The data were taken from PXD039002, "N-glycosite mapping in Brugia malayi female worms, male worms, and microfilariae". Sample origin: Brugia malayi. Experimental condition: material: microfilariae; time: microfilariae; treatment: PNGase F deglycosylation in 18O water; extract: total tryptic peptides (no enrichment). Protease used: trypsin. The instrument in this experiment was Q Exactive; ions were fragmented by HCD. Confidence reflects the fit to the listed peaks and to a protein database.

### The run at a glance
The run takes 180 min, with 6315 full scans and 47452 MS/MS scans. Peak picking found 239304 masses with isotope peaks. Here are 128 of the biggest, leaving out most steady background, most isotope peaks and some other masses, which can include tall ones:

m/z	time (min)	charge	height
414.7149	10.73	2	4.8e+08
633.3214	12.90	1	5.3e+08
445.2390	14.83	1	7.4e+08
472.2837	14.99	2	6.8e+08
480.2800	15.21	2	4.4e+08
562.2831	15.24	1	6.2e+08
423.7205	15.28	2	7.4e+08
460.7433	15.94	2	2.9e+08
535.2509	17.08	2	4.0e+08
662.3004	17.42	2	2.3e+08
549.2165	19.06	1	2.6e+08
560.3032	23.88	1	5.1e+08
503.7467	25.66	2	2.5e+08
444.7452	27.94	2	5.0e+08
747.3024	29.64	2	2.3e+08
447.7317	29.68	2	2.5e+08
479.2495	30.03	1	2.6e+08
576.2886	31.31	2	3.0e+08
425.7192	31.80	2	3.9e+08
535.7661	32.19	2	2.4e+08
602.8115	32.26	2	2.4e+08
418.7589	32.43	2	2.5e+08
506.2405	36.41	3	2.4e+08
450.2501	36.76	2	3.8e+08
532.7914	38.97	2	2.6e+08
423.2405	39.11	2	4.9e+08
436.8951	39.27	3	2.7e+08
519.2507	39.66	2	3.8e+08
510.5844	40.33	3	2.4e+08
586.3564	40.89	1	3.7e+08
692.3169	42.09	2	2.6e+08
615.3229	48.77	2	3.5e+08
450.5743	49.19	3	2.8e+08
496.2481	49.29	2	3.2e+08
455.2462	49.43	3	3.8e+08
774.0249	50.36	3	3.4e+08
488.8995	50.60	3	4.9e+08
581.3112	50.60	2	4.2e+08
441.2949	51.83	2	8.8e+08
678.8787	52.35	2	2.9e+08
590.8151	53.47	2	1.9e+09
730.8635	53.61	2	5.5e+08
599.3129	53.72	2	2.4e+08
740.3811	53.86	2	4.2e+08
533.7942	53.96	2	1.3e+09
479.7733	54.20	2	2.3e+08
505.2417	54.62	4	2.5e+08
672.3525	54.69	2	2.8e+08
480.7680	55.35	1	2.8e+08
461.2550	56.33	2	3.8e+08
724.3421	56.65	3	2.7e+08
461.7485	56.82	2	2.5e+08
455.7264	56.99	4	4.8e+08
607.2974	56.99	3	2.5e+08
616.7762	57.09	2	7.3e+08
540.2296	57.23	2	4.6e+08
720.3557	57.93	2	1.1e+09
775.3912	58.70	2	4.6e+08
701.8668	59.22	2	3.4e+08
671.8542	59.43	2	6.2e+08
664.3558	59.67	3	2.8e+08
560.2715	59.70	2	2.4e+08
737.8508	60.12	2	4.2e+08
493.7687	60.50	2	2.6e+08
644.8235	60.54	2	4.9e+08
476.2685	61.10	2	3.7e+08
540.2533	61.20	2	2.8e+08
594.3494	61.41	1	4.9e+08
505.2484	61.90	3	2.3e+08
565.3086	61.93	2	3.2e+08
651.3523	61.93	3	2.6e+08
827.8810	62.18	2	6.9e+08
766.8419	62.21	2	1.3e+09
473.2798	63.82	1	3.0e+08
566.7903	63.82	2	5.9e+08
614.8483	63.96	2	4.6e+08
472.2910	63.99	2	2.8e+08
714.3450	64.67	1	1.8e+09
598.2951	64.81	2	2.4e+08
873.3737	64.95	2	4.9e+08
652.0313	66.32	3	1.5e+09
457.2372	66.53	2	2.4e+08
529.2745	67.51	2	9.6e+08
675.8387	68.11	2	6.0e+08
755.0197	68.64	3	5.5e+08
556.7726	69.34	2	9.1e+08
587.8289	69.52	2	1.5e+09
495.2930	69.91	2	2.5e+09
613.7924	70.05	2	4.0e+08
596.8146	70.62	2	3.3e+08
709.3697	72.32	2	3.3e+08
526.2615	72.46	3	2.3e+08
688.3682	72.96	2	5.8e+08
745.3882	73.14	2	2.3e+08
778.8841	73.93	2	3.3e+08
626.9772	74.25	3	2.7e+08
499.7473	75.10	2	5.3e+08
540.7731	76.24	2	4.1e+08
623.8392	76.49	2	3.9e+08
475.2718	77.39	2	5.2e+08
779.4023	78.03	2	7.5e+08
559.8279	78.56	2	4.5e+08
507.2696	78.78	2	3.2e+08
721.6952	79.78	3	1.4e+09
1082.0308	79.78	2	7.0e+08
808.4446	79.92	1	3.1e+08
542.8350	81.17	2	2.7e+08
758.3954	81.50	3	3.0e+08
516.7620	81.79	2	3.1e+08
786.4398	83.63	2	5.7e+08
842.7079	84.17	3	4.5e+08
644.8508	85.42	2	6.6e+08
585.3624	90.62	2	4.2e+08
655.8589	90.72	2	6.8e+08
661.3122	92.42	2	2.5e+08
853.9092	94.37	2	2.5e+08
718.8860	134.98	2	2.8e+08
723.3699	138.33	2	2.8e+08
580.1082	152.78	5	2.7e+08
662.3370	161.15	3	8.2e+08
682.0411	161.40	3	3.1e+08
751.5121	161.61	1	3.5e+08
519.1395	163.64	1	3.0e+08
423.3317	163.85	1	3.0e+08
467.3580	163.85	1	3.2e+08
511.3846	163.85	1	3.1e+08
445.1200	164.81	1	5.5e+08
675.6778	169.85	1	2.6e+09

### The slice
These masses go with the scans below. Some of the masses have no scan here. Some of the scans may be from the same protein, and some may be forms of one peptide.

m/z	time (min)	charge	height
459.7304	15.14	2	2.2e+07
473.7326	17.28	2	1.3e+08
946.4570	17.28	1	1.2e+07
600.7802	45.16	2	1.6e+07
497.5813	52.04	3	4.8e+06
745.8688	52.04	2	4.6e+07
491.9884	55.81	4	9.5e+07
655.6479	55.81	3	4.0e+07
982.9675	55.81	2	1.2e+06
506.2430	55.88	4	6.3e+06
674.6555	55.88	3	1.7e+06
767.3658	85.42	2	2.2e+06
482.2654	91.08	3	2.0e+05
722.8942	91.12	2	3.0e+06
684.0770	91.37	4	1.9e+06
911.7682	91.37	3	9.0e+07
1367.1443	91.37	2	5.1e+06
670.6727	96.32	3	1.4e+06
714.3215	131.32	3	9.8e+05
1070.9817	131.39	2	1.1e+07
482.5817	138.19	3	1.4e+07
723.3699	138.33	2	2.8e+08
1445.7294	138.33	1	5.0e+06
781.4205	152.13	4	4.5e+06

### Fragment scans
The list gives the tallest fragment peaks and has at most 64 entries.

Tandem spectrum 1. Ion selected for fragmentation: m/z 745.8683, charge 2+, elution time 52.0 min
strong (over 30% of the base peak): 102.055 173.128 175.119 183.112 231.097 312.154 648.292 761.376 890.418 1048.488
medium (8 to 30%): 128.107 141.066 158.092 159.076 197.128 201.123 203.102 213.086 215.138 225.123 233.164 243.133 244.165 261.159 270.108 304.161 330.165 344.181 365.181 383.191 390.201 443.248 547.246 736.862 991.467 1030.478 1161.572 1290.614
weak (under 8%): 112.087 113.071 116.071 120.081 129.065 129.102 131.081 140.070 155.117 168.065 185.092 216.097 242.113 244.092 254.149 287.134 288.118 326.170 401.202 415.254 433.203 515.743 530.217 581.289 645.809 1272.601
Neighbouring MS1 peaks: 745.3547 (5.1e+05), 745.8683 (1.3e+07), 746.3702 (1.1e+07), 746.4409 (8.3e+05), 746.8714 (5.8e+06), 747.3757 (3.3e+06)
Best candidate: VTELGTELTNEER - 99%
Protein: a variant or close relative of 14-3-3-like protein 2, putative (Bm4259, A0A1P6C0L3)
Ion assignments: 175.119 = y1, 304.161 = y2, 433.203 = y3, 547.246 = y4, 648.292 = y5, 761.376 = y6, 890.418 = y7, 991.467 = y8, 1048.488 = y9, 1161.572 = y10, 581.289 = y10 2+, 1290.614 = y11, 645.809 = y11 2+, 201.123 = b2, 330.165 = b3, 443.248 = b4, 158.092 = y1-NH3, 287.134 = y2-NH3, 530.217 = y4-NH3, 1030.478 = y9-H2O, 515.743 = y9-H2O 2+, 1272.601 = y11-H2O, 183.112 = b2-H2O, 312.154 = b3-H2O, 173.128 = a2, 415.254 = a4, 736.862 = precursor-H2O 2+, 131.081 = int GT-CO, 141.066 = int GT-H2O, 159.076 = int GT, 197.128 = int LT-H2O, 203.102 = int TE-CO, 213.086 = int TE-H2O, 215.138 = int LT, 216.097 = int TN, 225.123 = int EL-H2O, 231.097 = int TE, 243.133 = int EL, 244.092 = int NE, 270.108 = int GTE-H2O, 288.118 = int GTE, 326.170 = int TEL-H2O, 344.181 = int TEL, 401.202 = int TELG, 102.055 = imm(E), 112.087 = imm(R-NH3)

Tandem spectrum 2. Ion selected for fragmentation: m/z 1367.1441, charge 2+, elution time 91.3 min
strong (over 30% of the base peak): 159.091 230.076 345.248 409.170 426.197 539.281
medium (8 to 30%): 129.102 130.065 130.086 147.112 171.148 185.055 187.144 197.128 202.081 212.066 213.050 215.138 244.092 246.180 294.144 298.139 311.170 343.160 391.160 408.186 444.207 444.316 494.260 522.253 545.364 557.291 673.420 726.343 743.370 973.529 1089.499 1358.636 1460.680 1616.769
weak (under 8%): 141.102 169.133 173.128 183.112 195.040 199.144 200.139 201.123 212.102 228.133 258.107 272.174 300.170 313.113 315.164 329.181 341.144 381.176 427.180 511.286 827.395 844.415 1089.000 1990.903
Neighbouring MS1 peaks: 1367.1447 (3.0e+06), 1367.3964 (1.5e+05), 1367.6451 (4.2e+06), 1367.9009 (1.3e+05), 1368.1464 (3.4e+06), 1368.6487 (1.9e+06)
Best candidate: DNLTLWTSDAGVDDQEGNEQTVVVK - 99%
Protein: 14-3-3-like protein 2, putative (Bm4259, A0A1P6C0L3)
Ion assignments: 147.112 = y1, 246.180 = y2, 345.248 = y3, 444.316 = y4, 545.364 = y5, 673.420 = y6, 973.529 = y9, 1460.680 = y13, 1616.769 = y15, 1990.903 = y19, 1089.000 = y20 2+, 230.076 = b2, 343.160 = b3, 444.207 = b4, 557.291 = b5, 743.370 = b6, 844.415 = b7, 129.102 = y1-H2O, 130.086 = y1-NH3, 212.066 = b2-H2O, 213.050 = b2-NH3, 426.197 = b4-H2O, 427.180 = b4-NH3, 539.281 = b5-H2O, 726.343 = b6-NH3, 827.395 = b7-NH3, 202.081 = a2, 315.164 = a3, 1358.636 = precursor-NH3 2+, 171.148 = int VV-CO, 173.128 = int TV-CO, 183.112 = int TV-H2O, 187.144 = int LT-CO, 197.128 = int LT-H2O, 199.144 = int VV, 200.139 = int NL-CO, 201.123 = int TV, 215.138 = int LT, 228.133 = int NL, 244.092 = int DQ, 258.107 = int QE, 272.174 = int LW-CO, 300.170 = int LW, 311.170 = int NLT-H2O, 329.181 = int NLT, 159.091 = imm(W), 1089.499 = y20 2+ 13C

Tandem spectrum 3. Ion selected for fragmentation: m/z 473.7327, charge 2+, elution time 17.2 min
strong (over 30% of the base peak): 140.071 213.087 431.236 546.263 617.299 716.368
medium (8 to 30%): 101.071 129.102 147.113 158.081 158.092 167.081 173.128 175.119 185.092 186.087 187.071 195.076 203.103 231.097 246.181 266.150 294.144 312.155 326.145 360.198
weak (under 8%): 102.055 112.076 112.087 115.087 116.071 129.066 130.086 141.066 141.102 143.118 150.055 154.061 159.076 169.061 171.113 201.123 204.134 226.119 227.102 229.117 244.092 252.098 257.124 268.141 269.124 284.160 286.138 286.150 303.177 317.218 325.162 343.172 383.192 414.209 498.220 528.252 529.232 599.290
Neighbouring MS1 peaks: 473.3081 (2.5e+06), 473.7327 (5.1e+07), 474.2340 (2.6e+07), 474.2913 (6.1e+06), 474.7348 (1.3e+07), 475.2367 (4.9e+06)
Best candidate: ETVADAGQR - 99%
Protein: a variant or close relative of 14-3-3-like protein 2, putative (Bm4259, A0A1P6C0L3)
Ion assignments: 175.119 = y1, 303.177 = y2, 360.198 = y3, 431.236 = y4, 546.263 = y5, 617.299 = y6, 716.368 = y7, 231.097 = b2, 158.092 = y1-NH3, 286.150 = y2-NH3, 343.172 = y3-NH3, 414.209 = y4-NH3, 528.252 = y5-H2O, 529.232 = y5-NH3, 599.290 = y6-H2O, 213.087 = b2-H2O, 312.155 = b3-H2O, 383.192 = b4-H2O, 498.220 = b5-H2O, 102.055 = a1, 203.103 = a2, 129.066 = int AG, 143.118 = int VA-CO, 159.076 = int AD-CO, 171.113 = int VA, 173.128 = int TV-CO, 186.087 = int GQ, 187.071 = int AD, 201.123 = int TV, 244.092 = int DAG, 257.124 = int AGQ, 286.138 = int VAD, 101.071 = imm(Q), 112.087 = imm(R-NH3)

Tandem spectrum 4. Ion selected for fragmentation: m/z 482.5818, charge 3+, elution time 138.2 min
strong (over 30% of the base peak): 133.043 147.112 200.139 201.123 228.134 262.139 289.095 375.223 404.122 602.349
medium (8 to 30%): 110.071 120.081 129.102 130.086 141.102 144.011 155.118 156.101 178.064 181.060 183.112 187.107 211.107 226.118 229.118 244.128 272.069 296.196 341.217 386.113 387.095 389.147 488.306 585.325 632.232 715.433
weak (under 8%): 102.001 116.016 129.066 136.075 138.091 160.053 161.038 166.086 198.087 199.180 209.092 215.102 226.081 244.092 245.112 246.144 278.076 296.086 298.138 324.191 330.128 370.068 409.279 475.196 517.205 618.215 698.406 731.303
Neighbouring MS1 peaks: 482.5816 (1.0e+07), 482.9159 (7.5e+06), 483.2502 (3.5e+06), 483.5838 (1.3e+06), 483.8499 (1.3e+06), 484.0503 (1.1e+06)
Best candidate: DIC(cam)QDVLNLLDK - 99%
Protein: 14-3-3-like protein 2, putative (Bm4259, A0A1P6C0L3)
Ion assignments: 147.112 = y1, 262.139 = y2, 375.223 = y3, 488.306 = y4, 602.349 = y5, 715.433 = y6, 229.118 = b2, 389.147 = b3, 517.205 = b4, 632.232 = b5, 731.303 = b6, 129.102 = y1-H2O, 130.086 = y1-NH3, 244.128 = y2-H2O, 245.112 = y2-NH3, 585.325 = y5-NH3, 698.406 = y6-NH3, 211.107 = b2-H2O, 201.123 = a2, 187.107 = int DV-CO, 200.139 = int LN-CO, 215.102 = int DV, 228.134 = int LN, 244.092 = int QD, 289.095 = int C(cam)Q, 341.217 = int LNL, 404.122 = int C(cam)QD, 133.043 = imm(C(cam))

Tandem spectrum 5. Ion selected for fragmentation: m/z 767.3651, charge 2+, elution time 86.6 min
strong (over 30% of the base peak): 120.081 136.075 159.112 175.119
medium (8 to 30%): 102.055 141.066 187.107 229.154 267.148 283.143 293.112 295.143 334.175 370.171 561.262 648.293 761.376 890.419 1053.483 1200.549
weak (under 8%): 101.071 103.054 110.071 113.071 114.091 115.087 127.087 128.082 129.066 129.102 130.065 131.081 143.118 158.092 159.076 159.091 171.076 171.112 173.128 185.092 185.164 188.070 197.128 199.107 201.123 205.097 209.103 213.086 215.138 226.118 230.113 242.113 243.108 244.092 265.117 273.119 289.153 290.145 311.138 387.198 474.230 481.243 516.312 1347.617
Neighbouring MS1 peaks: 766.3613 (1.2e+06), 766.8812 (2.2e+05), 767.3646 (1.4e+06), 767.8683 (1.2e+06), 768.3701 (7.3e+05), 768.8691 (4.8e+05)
Best candidate: SVFFYEISSSPDR - 99%
Protein: 14-3-3-like protein 2, putative (Bm4259, A0A1P6C0L3)
Ion assignments: 175.119 = y1, 290.145 = y2, 387.198 = y3, 474.230 = y4, 561.262 = y5, 648.293 = y6, 761.376 = y7, 890.419 = y8, 1053.483 = y9, 1200.549 = y10, 1347.617 = y11, 187.107 = b2, 334.175 = b3, 481.243 = b4, 158.092 = y1-NH3, 273.119 = y2-NH3, 370.171 = y3-NH3, 159.112 = a2, 173.128 = int IS-CO, 185.092 = int SP, 201.123 = int IS, 213.086 = int PD, 265.117 = int YE-CO, 267.148 = int FF-CO, 283.143 = int FY-CO, 293.112 = int YE, 295.143 = int FF, 311.138 = int FY, 102.055 = imm(E), 120.081 = imm(F), 136.075 = imm(Y)

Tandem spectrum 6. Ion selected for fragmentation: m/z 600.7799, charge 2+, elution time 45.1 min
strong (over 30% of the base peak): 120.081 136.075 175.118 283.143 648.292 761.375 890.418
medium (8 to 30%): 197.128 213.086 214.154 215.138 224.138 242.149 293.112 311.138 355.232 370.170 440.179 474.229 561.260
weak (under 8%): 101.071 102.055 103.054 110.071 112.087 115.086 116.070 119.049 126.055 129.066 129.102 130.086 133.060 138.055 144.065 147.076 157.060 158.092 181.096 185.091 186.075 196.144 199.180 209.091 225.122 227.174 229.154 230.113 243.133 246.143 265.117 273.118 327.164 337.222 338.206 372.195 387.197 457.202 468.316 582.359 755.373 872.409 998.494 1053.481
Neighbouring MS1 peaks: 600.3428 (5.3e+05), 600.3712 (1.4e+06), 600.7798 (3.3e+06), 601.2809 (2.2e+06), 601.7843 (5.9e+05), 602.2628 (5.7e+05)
Against scan 5, this peptide measures about 333.17 Da lighter. Shared peaks include that scan's y1, y3, y4, y5, y6, y7, y8 and y9.
Best candidate: FYEISSSPDR - 99%
Protein: 14-3-3-like protein 2, putative (Bm4259, A0A1P6C0L3)
Ion assignments: 175.118 = y1, 387.197 = y3, 474.229 = y4, 561.260 = y5, 648.292 = y6, 761.375 = y7, 890.418 = y8, 1053.481 = y9, 311.138 = b2, 440.179 = b3, 158.092 = y1-NH3, 273.118 = y2-NH3, 370.170 = y3-NH3, 457.202 = y4-NH3, 872.409 = y8-H2O, 283.143 = a2, 185.091 = int SP, 213.086 = int PD, 215.138 = int EI-CO, 225.122 = int EI-H2O, 243.133 = int EI, 265.117 = int YE-CO, 293.112 = int YE, 102.055 = imm(E), 112.087 = imm(R-NH3), 120.081 = imm(F), 136.075 = imm(Y)

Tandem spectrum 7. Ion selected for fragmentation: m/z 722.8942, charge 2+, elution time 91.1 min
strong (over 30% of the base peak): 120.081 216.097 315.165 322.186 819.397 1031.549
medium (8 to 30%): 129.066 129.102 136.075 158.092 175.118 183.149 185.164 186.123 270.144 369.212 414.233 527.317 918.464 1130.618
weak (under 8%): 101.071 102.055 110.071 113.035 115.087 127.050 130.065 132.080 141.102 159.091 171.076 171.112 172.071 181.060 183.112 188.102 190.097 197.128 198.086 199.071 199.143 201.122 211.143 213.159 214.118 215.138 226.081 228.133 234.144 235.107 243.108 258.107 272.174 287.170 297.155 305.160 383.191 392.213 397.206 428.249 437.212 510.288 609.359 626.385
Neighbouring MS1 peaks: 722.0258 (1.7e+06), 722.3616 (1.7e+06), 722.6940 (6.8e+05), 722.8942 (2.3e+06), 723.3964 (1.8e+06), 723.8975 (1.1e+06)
Best candidate: TNVVLVPLGDDFR - 99%
Protein: Alpha-mannosidase (Bma-aman-2, A0A4E9FQD4)
Ion assignments: 175.118 = y1, 322.186 = y2, 437.212 = y3, 819.397 = y7, 918.464 = y8, 1031.549 = y9, 1130.618 = y10, 216.097 = b2, 315.165 = b3, 414.233 = b4, 527.317 = b5, 626.385 = b6, 158.092 = y1-NH3, 305.160 = y2-NH3, 198.086 = b2-H2O, 199.071 = b2-NH3, 297.155 = b3-H2O, 397.206 = b4-NH3, 510.288 = b5-NH3, 609.359 = b6-NH3, 188.102 = a2, 287.170 = a3, 171.112 = int LG, 183.149 = int PL-CO, 185.164 = int VL-CO, 186.123 = int NV-CO, 197.128 = int VP, 199.143 = int VV, 211.143 = int PL, 213.159 = int VL, 214.118 = int NV, 383.191 = int PLGD, 120.081 = imm(F)

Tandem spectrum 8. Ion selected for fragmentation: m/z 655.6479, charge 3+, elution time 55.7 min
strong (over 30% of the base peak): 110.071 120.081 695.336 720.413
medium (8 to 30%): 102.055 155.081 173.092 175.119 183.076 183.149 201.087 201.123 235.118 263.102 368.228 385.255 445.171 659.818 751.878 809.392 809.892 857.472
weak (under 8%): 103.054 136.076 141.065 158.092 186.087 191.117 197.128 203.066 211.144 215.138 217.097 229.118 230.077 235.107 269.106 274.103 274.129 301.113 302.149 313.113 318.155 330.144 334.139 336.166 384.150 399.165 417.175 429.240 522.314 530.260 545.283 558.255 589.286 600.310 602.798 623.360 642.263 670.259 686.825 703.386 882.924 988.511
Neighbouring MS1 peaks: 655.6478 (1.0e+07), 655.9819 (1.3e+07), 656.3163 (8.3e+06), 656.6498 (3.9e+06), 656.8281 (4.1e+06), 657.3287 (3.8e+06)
Best candidate: EAFDIANDTMHPTHPIR - 99%
Protein: 14-3-3-like protein 2, putative (Bm4259, A0A1P6C0L3)
Ion assignments: 175.119 = y1, 385.255 = y3, 522.314 = y4, 623.360 = y5, 720.413 = y6, 857.472 = y7, 429.240 = y7 2+, 988.511 = y8, 545.283 = y9 2+, 602.798 = y10 2+, 659.818 = y11 2+, 695.336 = y12 2+, 751.878 = y13 2+, 809.392 = y14 2+, 882.924 = y15 2+, 201.087 = b2, 158.092 = y1-NH3, 368.228 = y3-NH3, 703.386 = y6-NH3, 686.825 = y12-NH3 2+, 183.076 = b2-H2O, 330.144 = b3-H2O, 445.171 = b4-H2O, 558.255 = b5-H2O, 102.055 = a1, 173.092 = a2, 183.149 = int PI-CO, 186.087 = int AN, 201.123 = int DI-CO, 211.144 = int PI, 229.118 = int DI, 230.077 = int ND, 235.107 = int FD-CO, 235.118 = int HP, 263.102 = int FD, 269.106 = int MH, 301.113 = int AND, 318.155 = int HPT-H2O, 334.139 = int AFD, 336.166 = int HPT, 110.071 = imm(H), 120.081 = imm(F), 809.892 = y14 2+ 13C

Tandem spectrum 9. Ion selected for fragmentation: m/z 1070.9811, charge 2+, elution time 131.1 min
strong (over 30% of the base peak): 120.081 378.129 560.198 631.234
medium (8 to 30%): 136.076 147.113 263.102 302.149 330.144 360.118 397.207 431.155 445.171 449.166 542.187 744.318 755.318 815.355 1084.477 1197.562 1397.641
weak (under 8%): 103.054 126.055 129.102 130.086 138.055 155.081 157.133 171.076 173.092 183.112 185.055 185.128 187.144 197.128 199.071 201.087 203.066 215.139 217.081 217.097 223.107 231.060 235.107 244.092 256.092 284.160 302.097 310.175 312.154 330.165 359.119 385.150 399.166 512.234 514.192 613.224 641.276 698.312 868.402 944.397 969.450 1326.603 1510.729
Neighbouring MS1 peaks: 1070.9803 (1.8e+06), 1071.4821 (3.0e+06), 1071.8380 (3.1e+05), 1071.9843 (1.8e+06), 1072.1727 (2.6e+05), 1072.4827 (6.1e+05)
Best candidate: (pyro)-QAFDDAIAELDTLNEDSYK - 99%
Protein: 14-3-3-like protein 2, putative (Bm4259, A0A1P6C0L3)
Ion assignments: 147.113 = y1, 310.175 = y2, 397.207 = y3, 512.234 = y4, 641.276 = y5, 755.318 = y6, 868.402 = y7, 969.450 = y8, 1084.477 = y9, 1197.562 = y10, 1326.603 = y11, 1397.641 = y12, 1510.729 = y13, 330.144 = b3, 445.171 = b4, 560.198 = b5, 631.234 = b6, 744.318 = b7, 815.355 = b8, 944.397 = b9, 129.102 = y1-H2O, 130.086 = y1-NH3, 542.187 = b5-H2O, 613.224 = b6-H2O, 155.081 = a2, 302.149 = a3, 157.133 = int AI-CO, 173.092 = int AE-CO, 185.055 = int DS-H2O, 185.128 = int AI, 187.144 = int TL-CO, 197.128 = int TL-H2O, 199.071 = int DT-H2O, 201.087 = int AE, 203.066 = int DS, 215.139 = int TL, 217.081 = int DT, 231.060 = int DD, 235.107 = int FD-CO, 244.092 = int NE, 263.102 = int FD, 302.097 = int DDA, 312.154 = int LDT-H2O, 330.165 = int LDT, 359.119 = int NED, 378.129 = int FDD, 449.166 = int AFDD, 120.081 = imm(F), 136.076 = imm(Y)

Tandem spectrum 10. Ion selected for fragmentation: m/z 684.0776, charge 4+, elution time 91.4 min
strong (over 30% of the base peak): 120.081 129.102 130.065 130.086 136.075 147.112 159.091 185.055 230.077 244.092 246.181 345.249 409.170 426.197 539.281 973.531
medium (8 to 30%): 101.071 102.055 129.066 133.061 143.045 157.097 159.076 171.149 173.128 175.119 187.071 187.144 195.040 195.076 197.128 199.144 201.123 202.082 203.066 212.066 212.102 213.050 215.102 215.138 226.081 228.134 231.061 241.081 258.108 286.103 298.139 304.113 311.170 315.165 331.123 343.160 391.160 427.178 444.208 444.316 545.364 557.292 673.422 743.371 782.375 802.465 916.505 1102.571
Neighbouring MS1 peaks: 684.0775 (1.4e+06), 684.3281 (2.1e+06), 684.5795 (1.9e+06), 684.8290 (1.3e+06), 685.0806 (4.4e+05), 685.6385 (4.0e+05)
Same neutral mass as scan 2, at another charge and at about the same time. The peaks in common include that scan's b6, y1, y2, y3, y4, y5, y6 and y9.
Best candidate: DNLTLWTSDAGVDDQEGNEQTVVVK - 99%
Protein: 14-3-3-like protein 2, putative (Bm4259, A0A1P6C0L3)
Ion assignments: 147.112 = y1, 246.181 = y2, 345.249 = y3, 173.128 = y3 2+, 444.316 = y4, 545.364 = y5, 673.422 = y6, 802.465 = y7, 916.505 = y8, 973.531 = y9, 1102.571 = y10, 230.077 = b2, 343.160 = b3, 444.208 = b4, 557.292 = b5, 743.371 = b6, 129.102 = y1-H2O, 130.086 = y1-NH3, 212.066 = b2-H2O, 213.050 = b2-NH3, 426.197 = b4-H2O, 427.178 = b4-NH3, 539.281 = b5-H2O, 202.082 = a2, 315.165 = a3, 129.066 = int AG, 157.097 = int GV, 159.076 = int DA-CO, 171.149 = int VV-CO, 185.055 = int SD-H2O, 187.071 = int DA, 187.144 = int LT-CO, 197.128 = int LT-H2O, 199.144 = int VV, 201.123 = int TV, 203.066 = int SD, 215.102 = int VD, 215.138 = int LT, 228.134 = int NL, 231.061 = int DD, 244.092 = int DQ, 258.108 = int QE, 286.103 = int TSD-H2O, 304.113 = int TSD, 331.123 = int SDAG, 101.071 = imm(Q), 102.055 = imm(E), 159.091 = imm(W)

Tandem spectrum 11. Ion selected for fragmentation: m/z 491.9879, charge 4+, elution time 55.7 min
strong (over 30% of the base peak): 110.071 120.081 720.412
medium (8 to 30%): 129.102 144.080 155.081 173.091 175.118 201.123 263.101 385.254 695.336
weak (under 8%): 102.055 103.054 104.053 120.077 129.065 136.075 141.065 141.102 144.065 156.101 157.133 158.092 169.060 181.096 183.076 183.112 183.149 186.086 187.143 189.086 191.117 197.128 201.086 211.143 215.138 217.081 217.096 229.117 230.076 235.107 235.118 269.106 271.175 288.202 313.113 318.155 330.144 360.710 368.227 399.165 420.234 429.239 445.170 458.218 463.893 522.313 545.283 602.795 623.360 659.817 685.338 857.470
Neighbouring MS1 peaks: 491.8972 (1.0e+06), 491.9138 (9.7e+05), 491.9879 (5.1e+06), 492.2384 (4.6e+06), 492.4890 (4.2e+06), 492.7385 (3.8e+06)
The same neutral mass as scan 8, at another charge and at about the same time. Shared peaks include scan 8's y5, y6, y7, y7 2+, y9 2+, y10 2+, y11 2+ and y12 2+.
Best candidate: EAFDIANDTMHPTHPIR - 99%
Protein: 14-3-3-like protein 2, putative (Bm4259, A0A1P6C0L3)
Ion assignments: 175.118 = y1, 288.202 = y2, 385.254 = y3, 522.313 = y4, 623.360 = y5, 720.412 = y6, 360.710 = y6 2+, 857.470 = y7, 429.239 = y7 2+, 545.283 = y9 2+, 602.795 = y10 2+, 659.817 = y11 2+, 695.336 = y12 2+, 463.893 = y12 3+, 201.086 = b2, 158.092 = y1-NH3, 271.175 = y2-NH3, 368.227 = y3-NH3, 420.234 = y7-H2O 2+, 183.076 = b2-H2O, 330.144 = b3-H2O, 445.170 = b4-H2O, 102.055 = a1, 173.091 = a2, 183.149 = int PI-CO, 186.086 = int AN, 189.086 = int DT-CO, 201.123 = int DI-CO, 211.143 = int PI, 217.081 = int DT, 229.117 = int DI, 230.076 = int ND, 235.107 = int FD-CO, 235.118 = int HP, 263.101 = int FD, 269.106 = int MH, 104.053 = imm(M), 110.071 = imm(H), 120.081 = imm(F)

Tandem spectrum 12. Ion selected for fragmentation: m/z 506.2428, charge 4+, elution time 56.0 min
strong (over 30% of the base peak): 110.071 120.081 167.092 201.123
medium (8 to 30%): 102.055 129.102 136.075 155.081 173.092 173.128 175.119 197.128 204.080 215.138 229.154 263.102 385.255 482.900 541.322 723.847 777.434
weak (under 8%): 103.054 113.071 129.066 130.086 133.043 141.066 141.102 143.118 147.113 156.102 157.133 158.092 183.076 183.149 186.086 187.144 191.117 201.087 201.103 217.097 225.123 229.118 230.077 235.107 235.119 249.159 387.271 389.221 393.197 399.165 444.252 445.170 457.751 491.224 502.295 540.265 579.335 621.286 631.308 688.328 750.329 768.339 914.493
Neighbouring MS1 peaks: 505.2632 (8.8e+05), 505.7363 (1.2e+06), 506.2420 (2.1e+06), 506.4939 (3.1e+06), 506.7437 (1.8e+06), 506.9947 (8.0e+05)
Relative to scan 11, the neutral mass is about 57.02 Da heavier. Recurring here: that scan's b2, y1 and y3. Moved by the same mass, divided by the ion's charge: that scan's y4 to 579.335, y6 to 777.434, y6 2+ to 389.221, y7 to 914.493, y7 2+ to 457.751.
Best candidate: EAFDIANDTMHPTH(cam)PIR - 90%
Protein: 14-3-3-like protein 2, putative (Bm4259, A0A1P6C0L3)
Ion assignments: 175.119 = y1, 385.255 = y3, 579.335 = y4, 777.434 = y6, 389.221 = y6 2+, 914.493 = y7, 457.751 = y7 2+, 631.308 = y10 2+, 688.328 = y11 2+, 723.847 = y12 2+, 482.900 = y12 3+, 201.087 = b2, 158.092 = y1-NH3, 183.076 = b2-H2O, 445.170 = b4-H2O, 102.055 = a1, 173.092 = a2, 186.086 = int AN, 201.123 = int DI-CO, 229.118 = int DI, 230.077 = int ND, 235.107 = int FD-CO, 235.119 = int HP, 263.102 = int FD, 110.071 = imm(H), 120.081 = imm(F)

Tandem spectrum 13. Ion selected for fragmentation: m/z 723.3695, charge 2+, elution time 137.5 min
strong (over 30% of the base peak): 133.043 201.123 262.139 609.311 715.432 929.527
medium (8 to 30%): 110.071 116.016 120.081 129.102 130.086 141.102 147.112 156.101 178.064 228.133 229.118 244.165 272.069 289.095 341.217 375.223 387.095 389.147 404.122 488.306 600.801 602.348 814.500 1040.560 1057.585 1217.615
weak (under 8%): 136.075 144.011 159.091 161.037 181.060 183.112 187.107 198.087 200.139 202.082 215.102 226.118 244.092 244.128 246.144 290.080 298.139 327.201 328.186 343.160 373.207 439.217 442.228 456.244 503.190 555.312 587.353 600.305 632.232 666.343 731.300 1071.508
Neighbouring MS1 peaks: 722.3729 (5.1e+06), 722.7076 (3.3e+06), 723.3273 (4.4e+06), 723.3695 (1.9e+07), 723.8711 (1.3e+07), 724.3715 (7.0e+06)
Same neutral mass as scan 4, in a different charge state. Recurring here: that scan's b5, b6, y1, y2, y3, y4, y5 and y6.
Best candidate: DIC(cam)QDVLNLLDK - 99%
Protein: 14-3-3-like protein 2, putative (Bm4259, A0A1P6C0L3)
Ion assignments: 147.112 = y1, 262.139 = y2, 375.223 = y3, 488.306 = y4, 602.348 = y5, 715.432 = y6, 814.500 = y7, 929.527 = y8, 1057.585 = y9, 1217.615 = y10, 609.311 = y10 2+, 229.118 = b2, 389.147 = b3, 632.232 = b5, 731.300 = b6, 1071.508 = b9, 129.102 = y1-H2O, 130.086 = y1-NH3, 244.128 = y2-H2O, 1040.560 = y9-NH3, 600.305 = y10-H2O 2+, 600.801 = y10-NH3 2+, 201.123 = a2, 187.107 = int DV-CO, 200.139 = int LN-CO, 215.102 = int DV, 228.133 = int LN, 244.092 = int QD, 289.095 = int C(cam)Q, 327.201 = int VLN, 328.186 = int DVL, 341.217 = int LNL, 343.160 = int QDV, 404.122 = int C(cam)QD, 442.228 = int DVLN, 456.244 = int QDVL, 503.190 = int C(cam)QDV, 133.043 = imm(C(cam))

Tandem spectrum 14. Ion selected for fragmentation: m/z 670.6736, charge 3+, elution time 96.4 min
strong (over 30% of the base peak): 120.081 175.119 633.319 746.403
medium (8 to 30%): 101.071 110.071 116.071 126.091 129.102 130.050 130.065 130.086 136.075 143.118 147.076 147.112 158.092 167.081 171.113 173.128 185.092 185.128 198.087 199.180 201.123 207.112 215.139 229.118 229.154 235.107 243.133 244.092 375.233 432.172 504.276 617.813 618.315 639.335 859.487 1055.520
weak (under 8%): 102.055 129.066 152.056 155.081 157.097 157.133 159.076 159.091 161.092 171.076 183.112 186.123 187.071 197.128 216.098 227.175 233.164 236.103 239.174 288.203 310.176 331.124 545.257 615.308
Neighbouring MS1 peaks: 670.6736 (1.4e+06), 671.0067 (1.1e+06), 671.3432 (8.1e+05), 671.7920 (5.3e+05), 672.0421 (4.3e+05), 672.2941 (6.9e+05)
Best candidate: TSQDLSTPSSFLIEESLR - 99%
Protein: Alpha-mannosidase (Bma-aman-2, A0A4E9FQD4)
Ion assignments: 175.119 = y1, 288.203 = y2, 375.233 = y3, 504.276 = y4, 633.319 = y5, 746.403 = y6, 859.487 = y7, 639.335 = y11 2+, 432.172 = b4, 545.257 = b5, 158.092 = y1-NH3, 615.308 = y5-H2O, 171.076 = b2-H2O, 161.092 = a2, 157.097 = int PS-CO, 167.081 = int PS-H2O, 173.128 = int LS-CO, 183.112 = int LS-H2O, 185.092 = int PS, 198.087 = int SQ-H2O, 199.180 = int LI-CO, 201.123 = int LS, 207.112 = int SF-CO, 215.139 = int IE-CO, 216.098 = int SQ, 227.175 = int LI, 229.118 = int DL, 235.107 = int SF, 243.133 = int IE, 244.092 = int QD, 331.124 = int SQD, 101.071 = imm(Q), 102.055 = imm(E), 120.081 = imm(F)

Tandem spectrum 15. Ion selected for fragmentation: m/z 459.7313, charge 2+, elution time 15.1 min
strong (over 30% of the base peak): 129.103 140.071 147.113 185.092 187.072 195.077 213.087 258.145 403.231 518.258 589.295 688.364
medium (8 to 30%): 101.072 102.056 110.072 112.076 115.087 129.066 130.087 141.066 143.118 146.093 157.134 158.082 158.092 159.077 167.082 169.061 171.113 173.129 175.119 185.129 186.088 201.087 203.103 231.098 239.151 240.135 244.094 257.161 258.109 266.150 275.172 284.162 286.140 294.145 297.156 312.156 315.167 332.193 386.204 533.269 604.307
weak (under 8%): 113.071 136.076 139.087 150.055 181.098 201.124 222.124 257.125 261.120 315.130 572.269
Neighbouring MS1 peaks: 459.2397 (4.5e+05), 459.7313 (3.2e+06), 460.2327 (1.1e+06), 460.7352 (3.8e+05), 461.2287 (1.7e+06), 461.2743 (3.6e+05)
Best candidate: ETVADAGQK - 99%
Protein: a variant or close relative of 14-3-3-like protein 2, putative (Bm4259, A0A1P6C0L3)
Ion assignments: 147.113 = y1, 275.172 = y2, 332.193 = y3, 403.231 = y4, 518.258 = y5, 589.295 = y6, 688.364 = y7, 231.098 = b2, 129.103 = y1-H2O, 130.087 = y1-NH3, 257.161 = y2-H2O, 258.145 = y2-NH3, 315.167 = y3-NH3, 386.204 = y4-NH3, 572.269 = y6-NH3, 213.087 = b2-H2O, 312.156 = b3-H2O, 102.056 = a1, 203.103 = a2, 129.066 = int AG, 143.118 = int VA-CO, 158.092 = int GQ-CO, 159.077 = int AD-CO, 171.113 = int VA, 173.129 = int TV-CO, 186.088 = int GQ, 187.072 = int AD, 201.124 = int TV, 244.094 = int DAG, 257.125 = int AGQ, 258.109 = int ADA, 286.140 = int VAD, 315.130 = int ADAG, 101.072 = imm(Q)

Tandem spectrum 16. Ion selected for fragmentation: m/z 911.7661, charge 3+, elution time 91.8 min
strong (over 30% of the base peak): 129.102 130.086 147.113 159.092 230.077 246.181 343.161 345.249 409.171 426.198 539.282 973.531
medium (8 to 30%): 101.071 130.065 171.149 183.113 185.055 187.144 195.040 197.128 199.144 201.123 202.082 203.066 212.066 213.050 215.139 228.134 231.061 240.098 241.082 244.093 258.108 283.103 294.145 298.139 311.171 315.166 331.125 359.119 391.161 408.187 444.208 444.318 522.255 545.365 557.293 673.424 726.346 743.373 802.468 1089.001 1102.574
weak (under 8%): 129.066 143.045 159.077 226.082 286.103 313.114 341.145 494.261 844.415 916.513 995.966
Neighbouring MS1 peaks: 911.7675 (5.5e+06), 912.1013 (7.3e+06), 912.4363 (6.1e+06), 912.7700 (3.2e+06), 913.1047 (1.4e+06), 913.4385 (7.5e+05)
Same neutral mass as scan 2, at another charge and at about the same time. Recurring here: scan 2's y1, y2, y3, y4, y5, y6, y9 and y20 2+.
Best candidate: DNLTLWTSDAGVDDQEGNEQTVVVK - 99%
Protein: 14-3-3-like protein 2, putative (Bm4259, A0A1P6C0L3)
Ion assignments: 147.113 = y1, 246.181 = y2, 345.249 = y3, 444.318 = y4, 545.365 = y5, 673.424 = y6, 802.468 = y7, 916.513 = y8, 973.531 = y9, 1102.574 = y10, 995.966 = y19 2+, 1089.001 = y20 2+, 230.077 = b2, 343.161 = b3, 444.208 = b4, 557.293 = b5, 743.373 = b6, 844.415 = b7, 129.102 = y1-H2O, 130.086 = y1-NH3, 212.066 = b2-H2O, 213.050 = b2-NH3, 426.198 = b4-H2O, 539.282 = b5-H2O, 726.346 = b6-NH3, 202.082 = a2, 315.166 = a3, 129.066 = int AG, 171.149 = int VV-CO, 183.113 = int TV-H2O, 185.055 = int SD-H2O, 187.144 = int LT-CO, 197.128 = int LT-H2O, 199.144 = int VV, 201.123 = int TV, 203.066 = int SD, 215.139 = int LT, 228.134 = int NL, 231.061 = int DD, 240.098 = int QE-H2O, 244.093 = int DQ, 258.108 = int QE, 331.125 = int SDAG, 359.119 = int DDQ, 101.071 = imm(Q), 159.092 = imm(W)

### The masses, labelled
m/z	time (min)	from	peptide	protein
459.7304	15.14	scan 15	ETVADAGQK	a variant or close relative of 14-3-3-like protein 2, putative (A0A1P6C0L3)
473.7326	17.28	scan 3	ETVADAGQR	a variant or close relative of 14-3-3-like protein 2, putative (A0A1P6C0L3)
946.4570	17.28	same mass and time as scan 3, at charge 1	ETVADAGQR	a variant or close relative of 14-3-3-like protein 2, putative (A0A1P6C0L3)
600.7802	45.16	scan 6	FYEISSSPDR	14-3-3-like protein 2, putative (A0A1P6C0L3)
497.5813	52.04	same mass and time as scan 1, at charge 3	VTELGTELTNEER	a variant or close relative of 14-3-3-like protein 2, putative (A0A1P6C0L3)
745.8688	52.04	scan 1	VTELGTELTNEER	a variant or close relative of 14-3-3-like protein 2, putative (A0A1P6C0L3)
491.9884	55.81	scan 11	EAFDIANDTMHPTHPIR	14-3-3-like protein 2, putative (A0A1P6C0L3)
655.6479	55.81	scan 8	EAFDIANDTMHPTHPIR	14-3-3-like protein 2, putative (A0A1P6C0L3)
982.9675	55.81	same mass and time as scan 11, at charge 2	EAFDIANDTMHPTHPIR	14-3-3-like protein 2, putative (A0A1P6C0L3)
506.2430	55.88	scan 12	EAFDIANDTMHPTH(cam)PIR	14-3-3-like protein 2, putative (A0A1P6C0L3)
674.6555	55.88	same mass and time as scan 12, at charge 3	EAFDIANDTMHPTH(cam)PIR	14-3-3-like protein 2, putative (A0A1P6C0L3)
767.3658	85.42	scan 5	SVFFYEISSSPDR	14-3-3-like protein 2, putative (A0A1P6C0L3)
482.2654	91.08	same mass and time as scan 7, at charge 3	TNVVLVPLGDDFR	Bma-aman-2
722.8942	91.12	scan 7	TNVVLVPLGDDFR	Bma-aman-2
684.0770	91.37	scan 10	DNLTLWTSDAGVDDQEGNEQTVVVK	14-3-3-like protein 2, putative (A0A1P6C0L3)
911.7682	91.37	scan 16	DNLTLWTSDAGVDDQEGNEQTVVVK	14-3-3-like protein 2, putative (A0A1P6C0L3)
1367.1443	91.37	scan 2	DNLTLWTSDAGVDDQEGNEQTVVVK	14-3-3-like protein 2, putative (A0A1P6C0L3)
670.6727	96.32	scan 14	TSQDLSTPSSFLIEESLR	Bma-aman-2
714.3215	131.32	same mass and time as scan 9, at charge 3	(pyro)-QAFDDAIAELDTLNEDSYK	14-3-3-like protein 2, putative (A0A1P6C0L3)
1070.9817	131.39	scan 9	(pyro)-QAFDDAIAELDTLNEDSYK	14-3-3-like protein 2, putative (A0A1P6C0L3)
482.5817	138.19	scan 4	DIC(cam)QDVLNLLDK	14-3-3-like protein 2, putative (A0A1P6C0L3)
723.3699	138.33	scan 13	DIC(cam)QDVLNLLDK	14-3-3-like protein 2, putative (A0A1P6C0L3)
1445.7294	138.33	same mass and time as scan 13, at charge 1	DIC(cam)QDVLNLLDK	14-3-3-like protein 2, putative (A0A1P6C0L3)
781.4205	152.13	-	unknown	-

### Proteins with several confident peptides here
- Scans 1, 2, 3, 4, 5, 6, 8, 9, 10, 11, 12, 13, 15 and 16: 9 peptides of 14-3-3-like protein 2, putative (Bm4259, A0A1P6C0L3) or of its close relatives.
- Scans 7 and 14: 2 peptides of Alpha-mannosidase (Bma-aman-2, A0A4E9FQD4). These scans cover residues 484-496 and 671-688 of its 1202 residues.